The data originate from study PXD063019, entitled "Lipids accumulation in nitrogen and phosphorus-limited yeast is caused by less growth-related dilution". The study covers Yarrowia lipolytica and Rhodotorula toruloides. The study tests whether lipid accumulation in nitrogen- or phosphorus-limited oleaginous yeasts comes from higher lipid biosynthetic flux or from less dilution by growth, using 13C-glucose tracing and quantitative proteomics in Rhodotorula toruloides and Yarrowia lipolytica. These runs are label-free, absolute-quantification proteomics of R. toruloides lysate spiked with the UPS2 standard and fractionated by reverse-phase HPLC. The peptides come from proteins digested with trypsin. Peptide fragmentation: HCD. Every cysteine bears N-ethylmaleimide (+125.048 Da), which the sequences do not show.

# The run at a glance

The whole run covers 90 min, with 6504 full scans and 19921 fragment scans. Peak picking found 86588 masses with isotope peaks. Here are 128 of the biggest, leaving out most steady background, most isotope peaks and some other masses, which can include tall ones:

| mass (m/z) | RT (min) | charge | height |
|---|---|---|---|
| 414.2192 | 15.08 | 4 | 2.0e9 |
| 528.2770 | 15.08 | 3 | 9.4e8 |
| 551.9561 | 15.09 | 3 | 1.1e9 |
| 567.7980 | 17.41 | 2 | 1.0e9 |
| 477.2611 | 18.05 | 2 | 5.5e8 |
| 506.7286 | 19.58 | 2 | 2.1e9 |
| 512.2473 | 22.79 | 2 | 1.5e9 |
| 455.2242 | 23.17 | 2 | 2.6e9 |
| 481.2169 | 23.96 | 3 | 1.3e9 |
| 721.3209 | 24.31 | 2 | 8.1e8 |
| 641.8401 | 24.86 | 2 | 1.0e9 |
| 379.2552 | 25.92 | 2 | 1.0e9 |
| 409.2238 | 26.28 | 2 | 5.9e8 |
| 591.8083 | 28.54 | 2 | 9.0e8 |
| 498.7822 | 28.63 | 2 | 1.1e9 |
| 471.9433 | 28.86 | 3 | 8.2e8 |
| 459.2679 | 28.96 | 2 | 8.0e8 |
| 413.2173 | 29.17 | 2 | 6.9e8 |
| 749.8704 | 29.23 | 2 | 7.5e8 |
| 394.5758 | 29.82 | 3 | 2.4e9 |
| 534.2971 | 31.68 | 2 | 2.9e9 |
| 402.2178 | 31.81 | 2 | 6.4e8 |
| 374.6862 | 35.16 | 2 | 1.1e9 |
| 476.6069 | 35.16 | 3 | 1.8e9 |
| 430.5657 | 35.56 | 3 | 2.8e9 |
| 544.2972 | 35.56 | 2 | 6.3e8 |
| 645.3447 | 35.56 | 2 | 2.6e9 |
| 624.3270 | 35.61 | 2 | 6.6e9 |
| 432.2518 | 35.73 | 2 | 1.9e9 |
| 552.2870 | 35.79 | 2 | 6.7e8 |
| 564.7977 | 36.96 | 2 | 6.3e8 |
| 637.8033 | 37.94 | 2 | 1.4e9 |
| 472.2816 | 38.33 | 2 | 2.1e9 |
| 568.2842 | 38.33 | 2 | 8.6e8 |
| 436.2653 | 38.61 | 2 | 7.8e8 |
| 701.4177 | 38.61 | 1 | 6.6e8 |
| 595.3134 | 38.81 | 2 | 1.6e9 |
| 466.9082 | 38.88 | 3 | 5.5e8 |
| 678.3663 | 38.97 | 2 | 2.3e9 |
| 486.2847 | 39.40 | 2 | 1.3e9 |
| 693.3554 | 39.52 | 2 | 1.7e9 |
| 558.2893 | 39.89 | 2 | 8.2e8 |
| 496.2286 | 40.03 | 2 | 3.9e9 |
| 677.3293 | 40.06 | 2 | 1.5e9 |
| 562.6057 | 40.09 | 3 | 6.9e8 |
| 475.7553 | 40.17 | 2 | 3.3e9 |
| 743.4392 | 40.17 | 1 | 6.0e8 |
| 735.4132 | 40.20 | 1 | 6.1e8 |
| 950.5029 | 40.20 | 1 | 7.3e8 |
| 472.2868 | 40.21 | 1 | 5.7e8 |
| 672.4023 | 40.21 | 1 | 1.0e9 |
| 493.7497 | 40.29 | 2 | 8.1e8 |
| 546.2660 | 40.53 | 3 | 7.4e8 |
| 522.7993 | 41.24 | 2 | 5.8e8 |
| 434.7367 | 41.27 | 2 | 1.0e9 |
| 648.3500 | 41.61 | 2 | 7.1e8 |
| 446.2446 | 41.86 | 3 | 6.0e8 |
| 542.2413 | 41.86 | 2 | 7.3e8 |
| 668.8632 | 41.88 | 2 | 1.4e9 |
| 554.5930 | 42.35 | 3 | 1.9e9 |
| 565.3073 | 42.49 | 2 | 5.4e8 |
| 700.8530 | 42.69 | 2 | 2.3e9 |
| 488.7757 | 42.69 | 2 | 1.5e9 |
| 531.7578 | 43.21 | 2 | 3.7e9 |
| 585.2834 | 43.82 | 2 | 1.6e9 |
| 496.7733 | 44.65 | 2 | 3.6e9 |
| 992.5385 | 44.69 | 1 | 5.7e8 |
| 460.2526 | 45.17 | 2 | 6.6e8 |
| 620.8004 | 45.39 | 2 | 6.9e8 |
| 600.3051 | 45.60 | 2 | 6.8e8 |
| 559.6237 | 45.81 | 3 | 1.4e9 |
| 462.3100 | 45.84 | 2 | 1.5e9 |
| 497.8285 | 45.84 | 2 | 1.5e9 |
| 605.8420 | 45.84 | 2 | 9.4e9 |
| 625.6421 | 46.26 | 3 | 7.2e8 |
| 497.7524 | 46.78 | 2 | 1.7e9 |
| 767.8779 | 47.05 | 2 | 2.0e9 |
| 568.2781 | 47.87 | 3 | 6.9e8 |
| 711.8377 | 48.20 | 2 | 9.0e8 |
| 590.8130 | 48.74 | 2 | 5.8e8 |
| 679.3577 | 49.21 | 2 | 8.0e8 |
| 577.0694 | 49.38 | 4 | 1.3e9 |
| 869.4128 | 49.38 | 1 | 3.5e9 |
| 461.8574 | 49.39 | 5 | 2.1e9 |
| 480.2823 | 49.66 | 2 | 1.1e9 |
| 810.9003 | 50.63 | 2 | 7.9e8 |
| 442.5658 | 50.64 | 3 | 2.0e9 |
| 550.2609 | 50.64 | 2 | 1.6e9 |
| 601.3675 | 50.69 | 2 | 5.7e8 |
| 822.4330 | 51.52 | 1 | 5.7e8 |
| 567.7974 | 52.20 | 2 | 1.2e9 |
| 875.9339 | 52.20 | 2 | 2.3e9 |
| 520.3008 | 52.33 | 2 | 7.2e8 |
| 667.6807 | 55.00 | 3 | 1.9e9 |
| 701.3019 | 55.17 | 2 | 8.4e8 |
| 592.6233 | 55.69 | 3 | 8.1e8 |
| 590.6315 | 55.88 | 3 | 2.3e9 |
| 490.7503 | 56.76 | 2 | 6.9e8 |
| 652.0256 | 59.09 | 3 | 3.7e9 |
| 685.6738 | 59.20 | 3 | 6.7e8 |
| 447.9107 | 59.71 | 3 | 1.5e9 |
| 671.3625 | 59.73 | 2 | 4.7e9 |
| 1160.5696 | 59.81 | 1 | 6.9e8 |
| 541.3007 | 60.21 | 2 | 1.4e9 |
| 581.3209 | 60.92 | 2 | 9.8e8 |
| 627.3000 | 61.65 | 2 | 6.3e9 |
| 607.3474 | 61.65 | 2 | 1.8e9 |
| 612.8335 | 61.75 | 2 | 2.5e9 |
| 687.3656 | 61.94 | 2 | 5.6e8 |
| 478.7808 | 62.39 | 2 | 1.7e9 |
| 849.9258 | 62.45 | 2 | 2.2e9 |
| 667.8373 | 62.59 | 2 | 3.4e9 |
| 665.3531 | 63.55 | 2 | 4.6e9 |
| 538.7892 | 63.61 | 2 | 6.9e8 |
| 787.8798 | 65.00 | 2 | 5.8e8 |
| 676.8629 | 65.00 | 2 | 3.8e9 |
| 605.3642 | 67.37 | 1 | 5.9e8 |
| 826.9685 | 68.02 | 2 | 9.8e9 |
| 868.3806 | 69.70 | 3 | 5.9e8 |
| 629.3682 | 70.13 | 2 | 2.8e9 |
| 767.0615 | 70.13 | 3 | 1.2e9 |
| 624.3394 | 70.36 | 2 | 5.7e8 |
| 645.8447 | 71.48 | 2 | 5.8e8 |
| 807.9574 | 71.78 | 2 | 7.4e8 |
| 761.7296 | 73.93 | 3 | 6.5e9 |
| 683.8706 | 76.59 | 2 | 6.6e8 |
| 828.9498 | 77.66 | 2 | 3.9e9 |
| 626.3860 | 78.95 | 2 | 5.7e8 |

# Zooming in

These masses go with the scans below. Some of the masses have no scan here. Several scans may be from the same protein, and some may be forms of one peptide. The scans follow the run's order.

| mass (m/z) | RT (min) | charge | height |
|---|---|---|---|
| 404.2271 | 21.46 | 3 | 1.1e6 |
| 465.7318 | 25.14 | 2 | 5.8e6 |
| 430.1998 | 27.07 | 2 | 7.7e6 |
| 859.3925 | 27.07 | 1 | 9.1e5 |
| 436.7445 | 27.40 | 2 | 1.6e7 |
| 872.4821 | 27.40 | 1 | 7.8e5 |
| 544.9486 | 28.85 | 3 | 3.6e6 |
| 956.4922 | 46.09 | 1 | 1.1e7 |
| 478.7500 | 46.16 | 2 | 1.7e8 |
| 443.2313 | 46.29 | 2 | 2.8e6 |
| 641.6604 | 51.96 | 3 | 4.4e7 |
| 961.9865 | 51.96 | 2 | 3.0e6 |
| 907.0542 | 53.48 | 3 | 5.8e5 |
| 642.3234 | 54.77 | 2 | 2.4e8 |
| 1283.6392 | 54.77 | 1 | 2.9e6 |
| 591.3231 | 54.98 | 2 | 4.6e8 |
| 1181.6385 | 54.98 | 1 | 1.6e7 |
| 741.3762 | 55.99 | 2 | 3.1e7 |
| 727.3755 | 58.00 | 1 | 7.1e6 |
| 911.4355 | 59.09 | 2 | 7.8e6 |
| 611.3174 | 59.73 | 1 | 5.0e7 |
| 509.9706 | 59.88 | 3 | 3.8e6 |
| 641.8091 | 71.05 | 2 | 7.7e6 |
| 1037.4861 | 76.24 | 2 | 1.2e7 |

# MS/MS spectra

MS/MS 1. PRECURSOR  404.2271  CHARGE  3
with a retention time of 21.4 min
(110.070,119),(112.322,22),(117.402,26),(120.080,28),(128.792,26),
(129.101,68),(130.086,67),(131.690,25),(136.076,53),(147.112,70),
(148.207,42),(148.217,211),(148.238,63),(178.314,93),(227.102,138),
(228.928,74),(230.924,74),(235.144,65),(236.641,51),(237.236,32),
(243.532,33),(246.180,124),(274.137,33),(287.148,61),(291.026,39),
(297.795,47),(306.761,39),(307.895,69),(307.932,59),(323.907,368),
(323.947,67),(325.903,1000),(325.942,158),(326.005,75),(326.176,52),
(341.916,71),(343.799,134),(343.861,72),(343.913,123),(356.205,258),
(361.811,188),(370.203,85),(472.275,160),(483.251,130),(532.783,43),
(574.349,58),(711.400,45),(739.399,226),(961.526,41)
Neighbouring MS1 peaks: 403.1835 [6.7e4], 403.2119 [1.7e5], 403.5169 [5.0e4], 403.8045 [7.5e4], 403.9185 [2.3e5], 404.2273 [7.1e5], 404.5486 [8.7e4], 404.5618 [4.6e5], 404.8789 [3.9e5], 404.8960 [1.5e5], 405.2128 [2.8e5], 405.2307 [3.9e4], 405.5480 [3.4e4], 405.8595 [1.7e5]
Peak identities:
110.070 → imm(H)
120.080 → imm(F)
129.101 → y1-H2O
130.086 → y1-NH3
147.112 → y1
236.641 → y4++
246.180 → y2
370.203 → b6++
472.275 → y4
483.251 → b8++
532.783 → b9++
711.400 → a6
739.399 → b6
Proposed sequence: INRFAHPEVK
Match probability: 0.50
Protein: Eukaryotic translation initiation factor 3 subunit B (PRT1, A0A0K3CEB3), if the peptide is right

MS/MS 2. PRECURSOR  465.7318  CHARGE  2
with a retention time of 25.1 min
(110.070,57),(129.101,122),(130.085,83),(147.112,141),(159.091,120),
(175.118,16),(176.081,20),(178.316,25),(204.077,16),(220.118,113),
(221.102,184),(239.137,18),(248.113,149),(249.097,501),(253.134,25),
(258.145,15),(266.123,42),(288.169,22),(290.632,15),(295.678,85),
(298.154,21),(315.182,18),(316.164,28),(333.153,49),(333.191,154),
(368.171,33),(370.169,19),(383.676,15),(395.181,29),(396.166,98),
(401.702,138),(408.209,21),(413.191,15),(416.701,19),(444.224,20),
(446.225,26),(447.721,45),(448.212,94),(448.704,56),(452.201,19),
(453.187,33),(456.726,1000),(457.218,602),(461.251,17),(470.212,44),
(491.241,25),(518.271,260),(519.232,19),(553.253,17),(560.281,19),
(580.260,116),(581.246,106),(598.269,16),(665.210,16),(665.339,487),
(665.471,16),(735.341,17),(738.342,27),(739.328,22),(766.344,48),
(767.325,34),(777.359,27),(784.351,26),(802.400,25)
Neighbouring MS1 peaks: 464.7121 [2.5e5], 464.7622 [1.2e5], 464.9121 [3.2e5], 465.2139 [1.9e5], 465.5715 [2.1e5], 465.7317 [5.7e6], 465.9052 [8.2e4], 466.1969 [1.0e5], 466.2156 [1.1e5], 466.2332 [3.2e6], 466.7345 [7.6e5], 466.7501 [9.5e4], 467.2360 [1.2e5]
Peak identities:
110.070 → imm(H)
129.101 → y1-H2O
130.085 → y1-NH3
147.112 → y1
159.091 → imm(W)
248.113 → b2-H2O
249.097 → b2-NH3
266.123 → b2
290.632 → b5-H2O++
315.182 → y2-H2O
316.164 → y2-NH3
333.153 → int. FGQ
333.191 → y2
383.676 → b6-H2O++
395.181 → b3-H2O
396.166 → b3-NH3
401.702 → y6++
413.191 → b3
444.224 → y3-NH3
452.201 → b4-H2O
453.187 → b4-NH3
456.726 → prec-H2O++
457.218 → prec-NH3++
461.251 → y3
470.212 → b4
518.271 → y4
519.232 → int. FGQW
580.260 → b5-H2O
581.246 → b5-NH3
598.269 → b5
665.339 → y5
766.344 → b6-H2O
767.325 → b6-NH3
784.351 → b6
802.400 → y6
Proposed sequence: QHFGQWK
Match probability: 0.99
Protein: Putative phosphate transporter (FGENESH: predicted gene_12.219, A0A0K3CMJ3)

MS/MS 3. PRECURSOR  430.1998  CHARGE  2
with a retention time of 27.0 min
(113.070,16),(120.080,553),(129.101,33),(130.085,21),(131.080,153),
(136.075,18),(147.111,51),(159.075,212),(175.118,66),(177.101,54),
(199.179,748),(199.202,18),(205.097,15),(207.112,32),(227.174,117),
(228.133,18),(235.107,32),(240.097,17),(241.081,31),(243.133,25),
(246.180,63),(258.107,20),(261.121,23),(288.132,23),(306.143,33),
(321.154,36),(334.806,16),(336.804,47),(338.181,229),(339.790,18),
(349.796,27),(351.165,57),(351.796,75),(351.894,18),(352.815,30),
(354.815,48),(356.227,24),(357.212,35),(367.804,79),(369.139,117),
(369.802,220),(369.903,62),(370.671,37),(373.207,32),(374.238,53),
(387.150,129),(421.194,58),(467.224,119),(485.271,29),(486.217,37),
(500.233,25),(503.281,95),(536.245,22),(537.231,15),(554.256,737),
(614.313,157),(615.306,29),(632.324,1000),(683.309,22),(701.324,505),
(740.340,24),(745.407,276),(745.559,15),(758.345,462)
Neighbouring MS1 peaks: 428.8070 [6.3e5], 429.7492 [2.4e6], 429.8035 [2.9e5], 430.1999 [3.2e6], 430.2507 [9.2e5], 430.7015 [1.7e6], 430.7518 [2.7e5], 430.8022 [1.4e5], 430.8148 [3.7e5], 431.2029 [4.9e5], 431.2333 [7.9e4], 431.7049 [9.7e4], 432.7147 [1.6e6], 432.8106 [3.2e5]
Peak identities:
120.080 → imm(F)
131.080 → a2
136.075 → imm(Y)
159.075 → b2
175.118 → y1
177.101 → int. GF-CO
205.097 → int. GF
207.112 → int. FS-CO
235.107 → int. FS
288.132 → b3-H2O
306.143 → b3
321.154 → y2-NH3
338.181 → y2
351.165 → y5++
370.671 → y6-H2O++
421.194 → prec-H2O++
467.224 → y3
536.245 → y4-H2O
537.231 → y4-NH3
554.256 → y4
683.309 → y5-H2O
701.324 → y5
740.340 → y6-H2O
758.345 → y6
Proposed sequence: TGFSEYR
Match probability: 0.99
Protein: DNA sliding clamp PCNA (AAT19DRAFT_16318, A0A2T0A2Z8)

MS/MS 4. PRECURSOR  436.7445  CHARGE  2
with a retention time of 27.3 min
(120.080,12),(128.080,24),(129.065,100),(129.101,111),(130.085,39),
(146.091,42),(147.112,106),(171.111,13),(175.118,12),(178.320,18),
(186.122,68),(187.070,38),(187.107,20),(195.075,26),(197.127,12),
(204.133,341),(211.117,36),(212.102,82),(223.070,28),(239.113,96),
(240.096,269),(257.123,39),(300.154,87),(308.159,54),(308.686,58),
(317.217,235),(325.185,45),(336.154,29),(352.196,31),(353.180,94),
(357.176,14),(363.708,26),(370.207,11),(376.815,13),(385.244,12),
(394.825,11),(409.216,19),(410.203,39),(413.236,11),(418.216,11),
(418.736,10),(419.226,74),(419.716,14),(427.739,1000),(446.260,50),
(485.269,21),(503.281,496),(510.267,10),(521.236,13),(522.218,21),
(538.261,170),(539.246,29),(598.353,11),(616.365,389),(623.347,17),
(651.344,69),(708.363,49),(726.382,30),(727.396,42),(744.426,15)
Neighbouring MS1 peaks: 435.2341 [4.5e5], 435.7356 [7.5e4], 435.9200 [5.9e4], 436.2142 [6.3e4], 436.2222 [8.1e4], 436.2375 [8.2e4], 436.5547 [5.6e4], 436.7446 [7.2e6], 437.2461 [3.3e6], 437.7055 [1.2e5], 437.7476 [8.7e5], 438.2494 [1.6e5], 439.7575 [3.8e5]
Peak identities:
129.101 → y1-H2O
130.085 → y1-NH3
147.112 → y1
171.111 → int. LG
186.122 → y2-H2O
187.070 → int. GE
187.107 → y2-NH3
204.133 → y2
239.113 → b2-H2O
240.096 → b2-NH3
257.123 → b2
300.154 → int. LGE
308.686 → y6++
317.217 → y3
352.196 → b3-H2O
353.180 → b3-NH3
357.176 → int. GEIG
363.708 → y7-H2O++
370.207 → b3
409.216 → b4-H2O
410.203 → b4-NH3
413.236 → int. LGEI
427.739 → prec-H2O++
446.260 → y4
485.269 → y5-H2O
503.281 → y5
538.261 → b5-H2O
539.246 → b5-NH3
598.353 → y6-H2O
616.365 → y6
651.344 → b6-H2O
708.363 → b7-H2O
726.382 → b7
727.396 → y7-NH3
744.426 → y7
Proposed sequence: QQLGEIGK
Match probability: 0.99
Protein: FGENESH: predicted gene_11.27 protein (FGENESH: predicted gene_11.27, A0A0K3CMG8)

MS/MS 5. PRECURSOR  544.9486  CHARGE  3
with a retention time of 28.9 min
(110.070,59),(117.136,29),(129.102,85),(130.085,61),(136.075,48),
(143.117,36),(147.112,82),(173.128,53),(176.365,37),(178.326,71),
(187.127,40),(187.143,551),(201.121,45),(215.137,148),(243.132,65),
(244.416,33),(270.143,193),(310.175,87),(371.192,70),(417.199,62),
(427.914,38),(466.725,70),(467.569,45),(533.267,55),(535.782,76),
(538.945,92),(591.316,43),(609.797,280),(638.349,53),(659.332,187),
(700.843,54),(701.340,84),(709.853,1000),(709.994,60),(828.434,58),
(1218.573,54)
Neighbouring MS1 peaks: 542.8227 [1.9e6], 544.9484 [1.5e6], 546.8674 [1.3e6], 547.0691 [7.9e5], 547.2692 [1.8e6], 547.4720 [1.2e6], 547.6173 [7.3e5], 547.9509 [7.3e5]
Peak identities:
110.070 → imm(H)
129.102 → y1-H2O
130.085 → y1-NH3
136.075 → imm(Y)
147.112 → y1
173.128 → int. TV-CO
187.143 → a2
201.121 → int. TV
215.137 → b2
310.175 → y2
538.945 → prec-H2O+++
609.797 → y11++
638.349 → y6
659.332 → y12++
700.843 → y13-H2O++
701.340 → y13-NH3++
709.853 → y13++
1218.573 → y11
Proposed sequence: TLTVSNHNQSAVAYK
Match probability: 0.90
Protein: RHTO0S12e01816g1_1 (RHTO0S_12e01816g, A0A061BEB3)

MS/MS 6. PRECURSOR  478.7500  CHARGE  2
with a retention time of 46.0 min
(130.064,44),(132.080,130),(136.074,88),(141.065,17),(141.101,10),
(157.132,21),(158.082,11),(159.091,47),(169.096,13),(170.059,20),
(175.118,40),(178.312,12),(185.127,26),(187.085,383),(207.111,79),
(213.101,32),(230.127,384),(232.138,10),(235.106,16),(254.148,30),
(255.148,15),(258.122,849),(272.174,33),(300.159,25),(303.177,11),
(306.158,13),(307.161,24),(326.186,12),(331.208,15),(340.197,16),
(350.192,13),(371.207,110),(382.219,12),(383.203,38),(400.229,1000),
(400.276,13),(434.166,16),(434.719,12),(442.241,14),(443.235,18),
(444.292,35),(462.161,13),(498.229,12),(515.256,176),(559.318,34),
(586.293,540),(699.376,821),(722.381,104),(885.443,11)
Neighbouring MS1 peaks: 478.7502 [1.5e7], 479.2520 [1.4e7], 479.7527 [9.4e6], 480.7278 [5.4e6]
Peak identities:
141.101 → int. PA-CO
157.132 → int. LA-CO
159.091 → imm(W)
169.096 → int. PA
175.118 → y1
185.127 → int. LA
230.127 → a2
232.138 → y2
258.122 → b2
303.177 → y3
350.192 → y7++
371.207 → b3
382.219 → y4-H2O
383.203 → y4-NH3
400.229 → y4
434.719 → y8-NH3++
442.241 → b4
443.235 → y8++
498.229 → y5-NH3
515.256 → y5
586.293 → y6
699.376 → y7
Proposed sequence: AWLADPAGR
Match probability: 0.99
Protein: Eukaryotic translation initiation factor 3 subunit B (PRT1, A0A0K3CEB3)
Likely also present: AYYDLGVR (2+), giving b2 235.106, y3 331.208, y4 444.292, y5 559.318, y6 722.381, y7 885.443

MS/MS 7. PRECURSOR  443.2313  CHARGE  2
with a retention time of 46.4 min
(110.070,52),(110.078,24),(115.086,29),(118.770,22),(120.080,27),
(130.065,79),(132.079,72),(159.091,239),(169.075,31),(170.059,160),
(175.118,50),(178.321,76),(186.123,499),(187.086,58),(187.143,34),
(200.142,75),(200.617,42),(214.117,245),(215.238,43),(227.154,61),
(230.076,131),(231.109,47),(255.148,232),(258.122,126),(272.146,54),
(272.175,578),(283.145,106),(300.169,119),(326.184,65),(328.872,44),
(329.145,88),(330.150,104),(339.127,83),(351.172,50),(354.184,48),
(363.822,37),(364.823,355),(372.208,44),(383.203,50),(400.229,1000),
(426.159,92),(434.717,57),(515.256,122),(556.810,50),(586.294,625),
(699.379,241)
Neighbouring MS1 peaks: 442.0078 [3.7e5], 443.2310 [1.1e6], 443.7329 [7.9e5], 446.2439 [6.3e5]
Against scan 6, the neutral mass is about 71.04 Da lighter. The peaks in common include scan 6's y1, y4, y5, y6 and y7. Moved by the same mass: that scan's b3 to 300.169 (b2 here).
Peak identities:
159.091 → imm(W)
175.118 → y1
200.617 → y4++
272.175 → a2
300.169 → b2
383.203 → y4-NH3
400.229 → y4
434.717 → prec-NH3++
515.256 → y5
586.294 → y6
699.379 → y7
Proposed sequence: WLADPAGR
Match probability: 0.99
Protein: Eukaryotic translation initiation factor 3 subunit B (PRT1, A0A0K3CEB3)

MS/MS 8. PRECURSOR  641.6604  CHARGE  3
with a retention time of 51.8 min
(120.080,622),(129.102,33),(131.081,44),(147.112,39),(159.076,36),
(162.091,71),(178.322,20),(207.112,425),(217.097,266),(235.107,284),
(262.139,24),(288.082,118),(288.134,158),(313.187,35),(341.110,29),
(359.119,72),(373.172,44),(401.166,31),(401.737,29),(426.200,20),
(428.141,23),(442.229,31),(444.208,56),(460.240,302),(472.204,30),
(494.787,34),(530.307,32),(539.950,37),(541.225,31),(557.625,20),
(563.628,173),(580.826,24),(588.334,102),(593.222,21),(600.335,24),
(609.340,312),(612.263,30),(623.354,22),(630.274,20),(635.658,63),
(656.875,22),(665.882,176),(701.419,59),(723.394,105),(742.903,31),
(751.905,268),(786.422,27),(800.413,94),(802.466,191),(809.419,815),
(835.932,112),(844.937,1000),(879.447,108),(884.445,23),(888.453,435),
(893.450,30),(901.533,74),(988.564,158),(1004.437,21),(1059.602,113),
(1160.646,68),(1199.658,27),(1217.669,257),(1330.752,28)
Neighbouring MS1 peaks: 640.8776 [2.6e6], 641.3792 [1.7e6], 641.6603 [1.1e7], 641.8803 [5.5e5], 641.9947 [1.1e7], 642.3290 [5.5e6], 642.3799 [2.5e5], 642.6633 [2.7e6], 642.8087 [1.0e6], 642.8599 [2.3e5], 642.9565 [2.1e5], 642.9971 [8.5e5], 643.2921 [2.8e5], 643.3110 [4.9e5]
Peak identities:
120.080 → imm(F)
129.102 → y1-H2O
131.081 → int. SA-CO
147.112 → y1
159.076 → int. SA
207.112 → a2
217.097 → b2-H2O
235.107 → b2
262.139 → y2
288.082 → int. DGD
288.134 → b3-H2O
359.119 → int. ADGD
401.166 → int. DGDI
401.737 → y7++
442.229 → y4-H2O
460.240 → y4
494.787 → y9++
530.307 → y10++
539.950 → y16+++
563.628 → y17+++
580.826 → y11++
588.334 → y5
593.222 → b6
600.335 → y12-H2O++
609.340 → y12++
635.658 → prec-H2O+++
656.875 → y13-H2O++
665.882 → y13++
701.419 → y6
723.394 → y14++
742.903 → y15-H2O++
751.905 → y15++
800.413 → y16-H2O++
802.466 → y7
809.419 → y16++
835.932 → y17-H2O++
844.937 → y17++
879.447 → y18-H2O++
888.453 → y18++
901.533 → y8
988.564 → y9
1004.437 → b11-H2O
1059.602 → y10
1160.646 → y11
1199.658 → y12-H2O
1217.669 → y12
1330.752 → y13
Proposed sequence: FSADGDIGTASVTLKPTDK
Match probability: 0.99
Protein: DNA sliding clamp PCNA (AAT19DRAFT_16318, A0A2T0A2Z8)

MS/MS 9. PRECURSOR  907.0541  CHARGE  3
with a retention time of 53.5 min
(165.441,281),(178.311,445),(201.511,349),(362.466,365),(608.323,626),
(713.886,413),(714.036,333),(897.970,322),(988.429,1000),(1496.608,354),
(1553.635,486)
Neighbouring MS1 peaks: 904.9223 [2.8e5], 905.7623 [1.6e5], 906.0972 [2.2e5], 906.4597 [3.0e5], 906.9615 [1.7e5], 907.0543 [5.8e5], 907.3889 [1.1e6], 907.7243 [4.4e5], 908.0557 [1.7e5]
Peak identities:
988.429 → y10
1496.608 → y16
1553.635 → y17
Proposed sequence: QHDDSWQAVVGSGGSGYGGMNANGPDR
Match probability: 0.60
Protein: Restriction of telomere capping protein 4 (AAT19DRAFT_8738, A0A2T0AI73), if the peptide is right

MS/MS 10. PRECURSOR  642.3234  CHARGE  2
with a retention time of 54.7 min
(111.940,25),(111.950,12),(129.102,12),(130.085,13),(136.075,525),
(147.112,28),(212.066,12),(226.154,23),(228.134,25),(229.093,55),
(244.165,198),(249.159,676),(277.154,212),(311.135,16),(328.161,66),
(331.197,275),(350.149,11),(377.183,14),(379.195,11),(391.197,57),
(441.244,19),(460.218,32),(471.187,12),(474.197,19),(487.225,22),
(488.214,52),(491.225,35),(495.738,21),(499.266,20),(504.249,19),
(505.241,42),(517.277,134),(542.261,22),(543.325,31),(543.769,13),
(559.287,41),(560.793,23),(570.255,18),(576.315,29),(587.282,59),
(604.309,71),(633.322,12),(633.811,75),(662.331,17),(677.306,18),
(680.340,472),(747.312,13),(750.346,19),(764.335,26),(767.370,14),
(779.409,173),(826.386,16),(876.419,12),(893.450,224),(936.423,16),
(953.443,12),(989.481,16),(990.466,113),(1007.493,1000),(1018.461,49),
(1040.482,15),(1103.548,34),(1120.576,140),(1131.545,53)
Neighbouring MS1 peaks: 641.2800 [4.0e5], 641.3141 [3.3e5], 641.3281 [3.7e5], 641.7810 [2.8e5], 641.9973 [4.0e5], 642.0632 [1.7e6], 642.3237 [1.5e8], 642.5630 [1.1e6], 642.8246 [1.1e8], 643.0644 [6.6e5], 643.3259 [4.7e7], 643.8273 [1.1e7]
Peak identities:
129.102 → y1-H2O
130.085 → y1-NH3
136.075 → imm(Y)
147.112 → y1
226.154 → y2-H2O
228.134 → int. LN
229.093 → int. NN
244.165 → y2
249.159 → a2
277.154 → b2
328.161 → int. NNV
331.197 → y3
350.149 → int. YW
377.183 → int. NVY
391.197 → b3
441.244 → int. LNNV
487.225 → b4-H2O
488.214 → b4-NH3
491.225 → int. NNVY
495.738 → y8-NH3++
499.266 → y4-H2O
504.249 → y8++
505.241 → b4
517.277 → y4
560.793 → y9++
576.315 → a5
587.282 → b5-NH3
604.309 → b5
633.322 → prec-H2O++
633.811 → prec-NH3++
662.331 → y5-H2O
680.340 → y5
750.346 → b6-NH3
767.370 → b6
779.409 → y6
876.419 → y7-NH3
893.450 → y7
936.423 → b7-NH3
953.443 → b7
989.481 → y8-H2O
990.466 → y8-NH3
1007.493 → y8
1040.482 → b8
1103.548 → y9-NH3
1120.576 → y9
Proposed sequence: YLNNVYWSPK
Match probability: 0.99
Protein: Eukaryotic translation initiation factor 3 subunit B (PRT1, A0A0K3CEB3)

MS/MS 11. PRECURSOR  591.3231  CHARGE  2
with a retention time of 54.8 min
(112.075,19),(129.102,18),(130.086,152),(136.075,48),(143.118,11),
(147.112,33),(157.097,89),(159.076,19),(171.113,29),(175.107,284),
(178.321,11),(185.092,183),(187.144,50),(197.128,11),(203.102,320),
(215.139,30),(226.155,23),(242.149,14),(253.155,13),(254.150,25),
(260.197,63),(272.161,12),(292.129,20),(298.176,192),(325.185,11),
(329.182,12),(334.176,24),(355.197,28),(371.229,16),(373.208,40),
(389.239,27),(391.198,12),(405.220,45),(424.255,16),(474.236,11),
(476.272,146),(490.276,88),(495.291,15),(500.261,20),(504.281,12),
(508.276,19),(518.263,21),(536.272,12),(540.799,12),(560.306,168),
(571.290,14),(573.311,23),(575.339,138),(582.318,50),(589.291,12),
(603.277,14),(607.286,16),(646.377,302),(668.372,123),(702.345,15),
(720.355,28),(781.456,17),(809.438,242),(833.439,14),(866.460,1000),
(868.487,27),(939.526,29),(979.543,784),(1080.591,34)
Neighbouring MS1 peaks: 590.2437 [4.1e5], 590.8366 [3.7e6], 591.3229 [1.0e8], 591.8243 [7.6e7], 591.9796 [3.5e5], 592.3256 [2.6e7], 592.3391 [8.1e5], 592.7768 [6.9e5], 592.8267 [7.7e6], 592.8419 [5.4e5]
Peak identities:
129.102 → y1-H2O
130.086 → y1-NH3
136.075 → imm(Y)
143.118 → int. LG-CO
147.112 → y1
171.113 → int. LG
175.107 → a2
185.092 → b2-H2O
187.144 → int. TL-CO
197.128 → int. TL-H2O
203.102 → b2
215.139 → int. TL
254.150 → int. TLG-H2O
260.197 → y2
272.161 → int. TLG
292.129 → int. GYA
298.176 → b3-H2O
334.176 → int. LGY
355.197 → b4-H2O
371.229 → y3-H2O
373.208 → b4
389.239 → y3
391.198 → int. GYAV
405.220 → y7++
476.272 → y4
490.276 → y9++
508.276 → a5
518.263 → b5-H2O
536.272 → b5
540.799 → y10++
575.339 → y5
582.318 → prec-H2O++
589.291 → b6-H2O
646.377 → y6
809.438 → y7
866.460 → y8
979.543 → y9
1080.591 → y10
Proposed sequence: TTLGYAVSELK
Match probability: 0.99
Protein: Xanthine phosphoribosyltransferase (Rt10032_c01g0081, A0A511K9B5)

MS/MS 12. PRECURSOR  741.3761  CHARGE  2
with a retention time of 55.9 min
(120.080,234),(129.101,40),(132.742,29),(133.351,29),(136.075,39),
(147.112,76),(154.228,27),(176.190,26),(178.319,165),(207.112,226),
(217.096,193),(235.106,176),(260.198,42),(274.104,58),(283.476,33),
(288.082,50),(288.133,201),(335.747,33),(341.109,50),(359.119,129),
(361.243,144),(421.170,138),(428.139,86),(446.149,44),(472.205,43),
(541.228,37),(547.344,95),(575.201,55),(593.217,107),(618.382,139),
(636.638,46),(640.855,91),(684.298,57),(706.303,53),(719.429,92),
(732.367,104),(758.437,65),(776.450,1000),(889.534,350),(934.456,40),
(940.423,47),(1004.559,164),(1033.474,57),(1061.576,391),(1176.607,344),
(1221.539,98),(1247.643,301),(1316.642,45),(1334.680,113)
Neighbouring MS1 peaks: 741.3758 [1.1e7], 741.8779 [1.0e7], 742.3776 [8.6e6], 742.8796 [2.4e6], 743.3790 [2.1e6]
Relative to scan 8, the neutral mass is about 441.22 Da lighter. The peaks in common include that scan's b2, b6 and y1. Moved by the same mass: that scan's y6 to 260.198 (y2 here), y7 to 361.243 (y3 here), y9 to 547.344 (y5 here), y10 to 618.382 (y6 here), y11 to 719.429 (y7 here).
Peak identities:
120.080 → imm(F)
129.101 → y1-H2O
147.112 → y1
207.112 → a2
217.096 → b2-H2O
235.106 → b2
260.198 → y2
274.104 → int. SAD
288.082 → int. DGD
288.133 → b3-H2O
359.119 → int. ADGD
361.243 → y3
421.170 → b4
547.344 → y5
575.201 → b6-H2O
593.217 → b6
618.382 → y6
706.303 → b7
719.429 → y7
732.367 → prec-H2O++
758.437 → y8-H2O
776.450 → y8
889.534 → y9
1004.559 → y10
1061.576 → y11
1176.607 → y12
1247.643 → y13
1334.680 → y14
Proposed sequence: FSADGDIGTASVTLK
Match probability: 0.99
Protein: DNA sliding clamp PCNA (AAT19DRAFT_16318, A0A2T0A2Z8)

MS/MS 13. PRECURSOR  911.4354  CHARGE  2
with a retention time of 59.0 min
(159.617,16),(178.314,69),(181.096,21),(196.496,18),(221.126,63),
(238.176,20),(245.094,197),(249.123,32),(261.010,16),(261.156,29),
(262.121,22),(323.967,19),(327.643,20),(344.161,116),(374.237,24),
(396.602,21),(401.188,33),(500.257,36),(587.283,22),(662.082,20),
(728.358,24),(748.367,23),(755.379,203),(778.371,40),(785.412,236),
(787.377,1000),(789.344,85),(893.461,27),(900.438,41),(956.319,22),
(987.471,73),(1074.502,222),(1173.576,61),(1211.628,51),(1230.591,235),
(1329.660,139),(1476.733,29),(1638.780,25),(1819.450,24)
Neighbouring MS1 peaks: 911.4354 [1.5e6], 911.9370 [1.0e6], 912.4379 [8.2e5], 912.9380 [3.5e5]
Peak identities:
221.126 → a2
245.094 → int. PM[+15.9949]
249.123 → b2
261.156 → y2
344.161 → int. PM[+15.9949]V
374.237 → y3
587.283 → y11++
748.367 → b7
755.379 → y15-CH4SO++
778.371 → y15-H2O++
785.412 → y7
787.377 → y15++
900.438 → y8
987.471 → y9
1074.502 → y10
1173.576 → y11
1230.591 → y12
1329.660 → y13
Proposed sequence: TFPM[+15.9949]VGVSSDPANELNK
Match probability: 0.99
Protein: Eukaryotic translation initiation factor 3 subunit B (PRT1, A0A0K3CEB3)

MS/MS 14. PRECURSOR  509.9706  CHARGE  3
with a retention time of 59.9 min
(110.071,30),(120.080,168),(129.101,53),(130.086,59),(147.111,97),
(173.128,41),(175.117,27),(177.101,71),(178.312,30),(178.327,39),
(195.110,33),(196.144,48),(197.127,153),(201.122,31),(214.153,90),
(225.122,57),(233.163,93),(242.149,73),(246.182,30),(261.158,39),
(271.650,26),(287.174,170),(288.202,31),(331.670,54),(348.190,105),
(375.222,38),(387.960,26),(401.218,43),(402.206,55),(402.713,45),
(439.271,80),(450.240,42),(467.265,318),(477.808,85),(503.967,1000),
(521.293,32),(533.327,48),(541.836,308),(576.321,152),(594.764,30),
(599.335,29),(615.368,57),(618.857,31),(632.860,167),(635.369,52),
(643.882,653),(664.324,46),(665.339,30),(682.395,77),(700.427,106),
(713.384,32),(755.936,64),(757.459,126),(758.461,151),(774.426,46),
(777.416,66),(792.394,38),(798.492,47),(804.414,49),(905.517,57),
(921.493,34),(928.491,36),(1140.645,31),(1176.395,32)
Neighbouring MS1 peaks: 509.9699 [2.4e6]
Peak identities:
120.080 → imm(F)
129.101 → y1-H2O
130.086 → y1-NH3
147.111 → y1
214.153 → a2
225.122 → b2-NH3
242.149 → b2
246.182 → y2
477.808 → y8++
503.967 → prec-H2O+++
521.293 → b9++
533.327 → y9-NH3++
541.836 → y9++
576.321 → b10-H2O++
615.368 → y10++
632.860 → b11-H2O++
635.369 → y11-NH3++
643.882 → y11++
682.395 → b12-H2O++
700.427 → y12++
713.384 → b6-NH3
Proposed sequence: QLGFQRPLTQLVK
Match probability: 0.99
Protein: RHTO0S12e01816g1_1 (RHTO0S_12e01816g, A0A061BEB3)

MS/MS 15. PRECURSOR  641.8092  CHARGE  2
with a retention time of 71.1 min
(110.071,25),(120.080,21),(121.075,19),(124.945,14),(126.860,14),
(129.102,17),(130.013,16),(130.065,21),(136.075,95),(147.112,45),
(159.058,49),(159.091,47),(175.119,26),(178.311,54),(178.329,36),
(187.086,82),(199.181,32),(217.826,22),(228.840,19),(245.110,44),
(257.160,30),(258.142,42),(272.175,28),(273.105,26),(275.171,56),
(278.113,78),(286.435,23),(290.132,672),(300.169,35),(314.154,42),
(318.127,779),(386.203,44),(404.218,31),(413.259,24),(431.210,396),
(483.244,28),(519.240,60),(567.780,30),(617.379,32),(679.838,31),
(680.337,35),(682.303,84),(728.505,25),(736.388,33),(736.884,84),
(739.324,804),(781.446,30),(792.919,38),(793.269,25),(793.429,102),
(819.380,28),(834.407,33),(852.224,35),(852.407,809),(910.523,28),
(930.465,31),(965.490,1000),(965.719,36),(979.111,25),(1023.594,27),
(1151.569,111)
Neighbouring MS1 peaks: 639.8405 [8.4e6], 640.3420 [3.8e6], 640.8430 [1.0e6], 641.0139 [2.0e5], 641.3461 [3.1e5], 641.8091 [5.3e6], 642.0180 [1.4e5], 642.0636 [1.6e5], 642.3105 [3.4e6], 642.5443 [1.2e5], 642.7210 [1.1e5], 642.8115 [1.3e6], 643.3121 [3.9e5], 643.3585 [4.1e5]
Peak identities:
129.102 → y1-H2O
136.075 → imm(Y)
147.112 → y1
159.091 → imm(W)
257.160 → y2-H2O
258.142 → y2-NH3
272.175 → int. WL-CO
275.171 → y2
290.132 → a2
300.169 → int. WL
318.127 → b2
386.203 → y3-H2O
431.210 → b3
483.244 → y8++
519.240 → y4
567.780 → y9-NH3++
682.303 → y5
739.324 → y6
852.407 → y7
965.490 → y8
1151.569 → y9
Proposed sequence: MWLLGYDEQK
Match probability: 0.99
Protein: Autophagy-related protein 3 (AAT19DRAFT_12968, A0A2T0AD59)

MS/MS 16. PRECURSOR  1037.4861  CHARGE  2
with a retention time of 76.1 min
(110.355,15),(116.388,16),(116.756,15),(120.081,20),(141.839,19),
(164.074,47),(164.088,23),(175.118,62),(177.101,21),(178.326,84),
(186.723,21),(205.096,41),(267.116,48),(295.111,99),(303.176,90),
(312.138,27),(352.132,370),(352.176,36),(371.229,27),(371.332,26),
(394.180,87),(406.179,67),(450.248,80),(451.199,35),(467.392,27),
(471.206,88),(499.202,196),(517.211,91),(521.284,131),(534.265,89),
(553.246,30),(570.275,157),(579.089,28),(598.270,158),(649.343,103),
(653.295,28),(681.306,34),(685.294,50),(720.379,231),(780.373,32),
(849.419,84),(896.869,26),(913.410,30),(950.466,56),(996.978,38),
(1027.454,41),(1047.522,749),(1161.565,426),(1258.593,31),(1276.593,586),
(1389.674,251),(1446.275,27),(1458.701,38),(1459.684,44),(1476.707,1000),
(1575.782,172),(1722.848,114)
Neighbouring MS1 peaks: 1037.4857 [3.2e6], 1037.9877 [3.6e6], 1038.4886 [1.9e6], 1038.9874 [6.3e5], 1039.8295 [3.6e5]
Peak identities:
120.081 → imm(F)
175.118 → y1
177.101 → a2
205.096 → b2
267.116 → int. FM[+15.9949]-CO
295.111 → int. FM[+15.9949]
303.176 → y2
352.132 → b3
394.180 → int. M[+15.9949]FV
450.248 → y3
471.206 → a4
499.202 → b4
521.284 → y4
570.275 → a5
598.270 → b5
649.343 → y5
685.294 → b6
720.379 → y6
780.373 → b7-H2O
849.419 → y7
913.410 → b8
950.466 → y8
1027.454 → b9
1047.522 → y9
1161.565 → y10
1258.593 → y11-H2O
1276.593 → y11
1389.674 → y12
1458.701 → y13-H2O
1459.684 → y13-NH3
1476.707 → y13
1575.782 → y14
1722.848 → y15
Proposed sequence: GFM[+15.9949]FVSLDNPTEAQAFQR
Match probability: 0.99
Protein: Eukaryotic translation initiation factor 3 subunit B (PRT1, A0A0K3CEB3)

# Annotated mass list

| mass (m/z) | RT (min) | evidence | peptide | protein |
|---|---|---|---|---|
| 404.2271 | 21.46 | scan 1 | INRFAHPEVK (uncertain) | PRT1, if the peptide is right |
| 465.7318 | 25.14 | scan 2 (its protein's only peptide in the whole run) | QHFGQWK | Putative phosphate transporter (A0A0K3CMJ3) (rests on one peptide) |
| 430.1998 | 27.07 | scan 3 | TGFSEYR | DNA sliding clamp PCNA (A0A2T0A2Z8) |
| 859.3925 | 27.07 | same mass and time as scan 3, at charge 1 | TGFSEYR | DNA sliding clamp PCNA (A0A2T0A2Z8) |
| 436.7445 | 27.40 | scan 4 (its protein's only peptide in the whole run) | QQLGEIGK | FGENESH: predicted gene_11.27 protein (A0A0K3CMG8) (rests on one peptide) |
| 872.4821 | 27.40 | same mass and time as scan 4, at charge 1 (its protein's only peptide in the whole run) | QQLGEIGK | FGENESH: predicted gene_11.27 protein (A0A0K3CMG8) (rests on one peptide) |
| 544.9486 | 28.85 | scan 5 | TLTVSNHNQSAVAYK | RHTO0S12e01816g1_1 (A0A061BEB3) |
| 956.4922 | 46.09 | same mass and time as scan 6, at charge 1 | AWLADPAGR | PRT1 |
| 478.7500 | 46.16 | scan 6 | AWLADPAGR | PRT1 |
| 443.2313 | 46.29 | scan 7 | WLADPAGR | PRT1 |
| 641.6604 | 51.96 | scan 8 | FSADGDIGTASVTLKPTDK | DNA sliding clamp PCNA (A0A2T0A2Z8) |
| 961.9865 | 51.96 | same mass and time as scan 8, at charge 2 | FSADGDIGTASVTLKPTDK | DNA sliding clamp PCNA (A0A2T0A2Z8) |
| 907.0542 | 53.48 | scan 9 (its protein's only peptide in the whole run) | QHDDSWQAVVGSGGSGYGGMNANGPDR (uncertain) | Restriction of telomere capping protein 4 (A0A2T0AI73), if the peptide is right (rests on one peptide) |
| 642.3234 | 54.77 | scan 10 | YLNNVYWSPK | PRT1 |
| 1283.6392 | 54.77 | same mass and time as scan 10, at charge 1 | YLNNVYWSPK | PRT1 |
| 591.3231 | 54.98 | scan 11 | TTLGYAVSELK | Xanthine phosphoribosyltransferase (A0A511K9B5) |
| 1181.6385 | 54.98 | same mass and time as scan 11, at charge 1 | TTLGYAVSELK | Xanthine phosphoribosyltransferase (A0A511K9B5) |
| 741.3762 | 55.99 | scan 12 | FSADGDIGTASVTLK | DNA sliding clamp PCNA (A0A2T0A2Z8) |
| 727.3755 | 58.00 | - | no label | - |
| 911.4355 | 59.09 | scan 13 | TFPM[+15.9949]VGVSSDPANELNK | PRT1 |
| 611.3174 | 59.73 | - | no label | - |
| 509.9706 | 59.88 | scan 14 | QLGFQRPLTQLVK | RHTO0S12e01816g1_1 (A0A061BEB3) |
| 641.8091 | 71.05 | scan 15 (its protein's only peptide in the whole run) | MWLLGYDEQK | Autophagy-related protein 3 (A0A2T0AD59) (rests on one peptide) |
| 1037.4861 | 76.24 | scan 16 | GFM[+15.9949]FVSLDNPTEAQAFQR | PRT1 |

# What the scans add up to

- Scans 3, 8 and 12: 3 peptides of DNA sliding clamp PCNA (AAT19DRAFT_16318, A0A2T0A2Z8). These scans cover residues 55-61 and 169-187 of its 390 residues.
- Scans 5 and 14: 2 peptides of RHTO0S12e01816g1_1 (RHTO0S_12e01816g, A0A061BEB3). These scans cover residues 10-22 and 24-38 of its 352 residues.
- Scans 6, 7, 10, 13 and 16: 5 peptides of Eukaryotic translation initiation factor 3 subunit B (PRT1, A0A0K3CEB3). These scans cover residues 81-98, 145-153, 277-293 and 523-532 of its 1033 residues. Scan 1 may belong here too.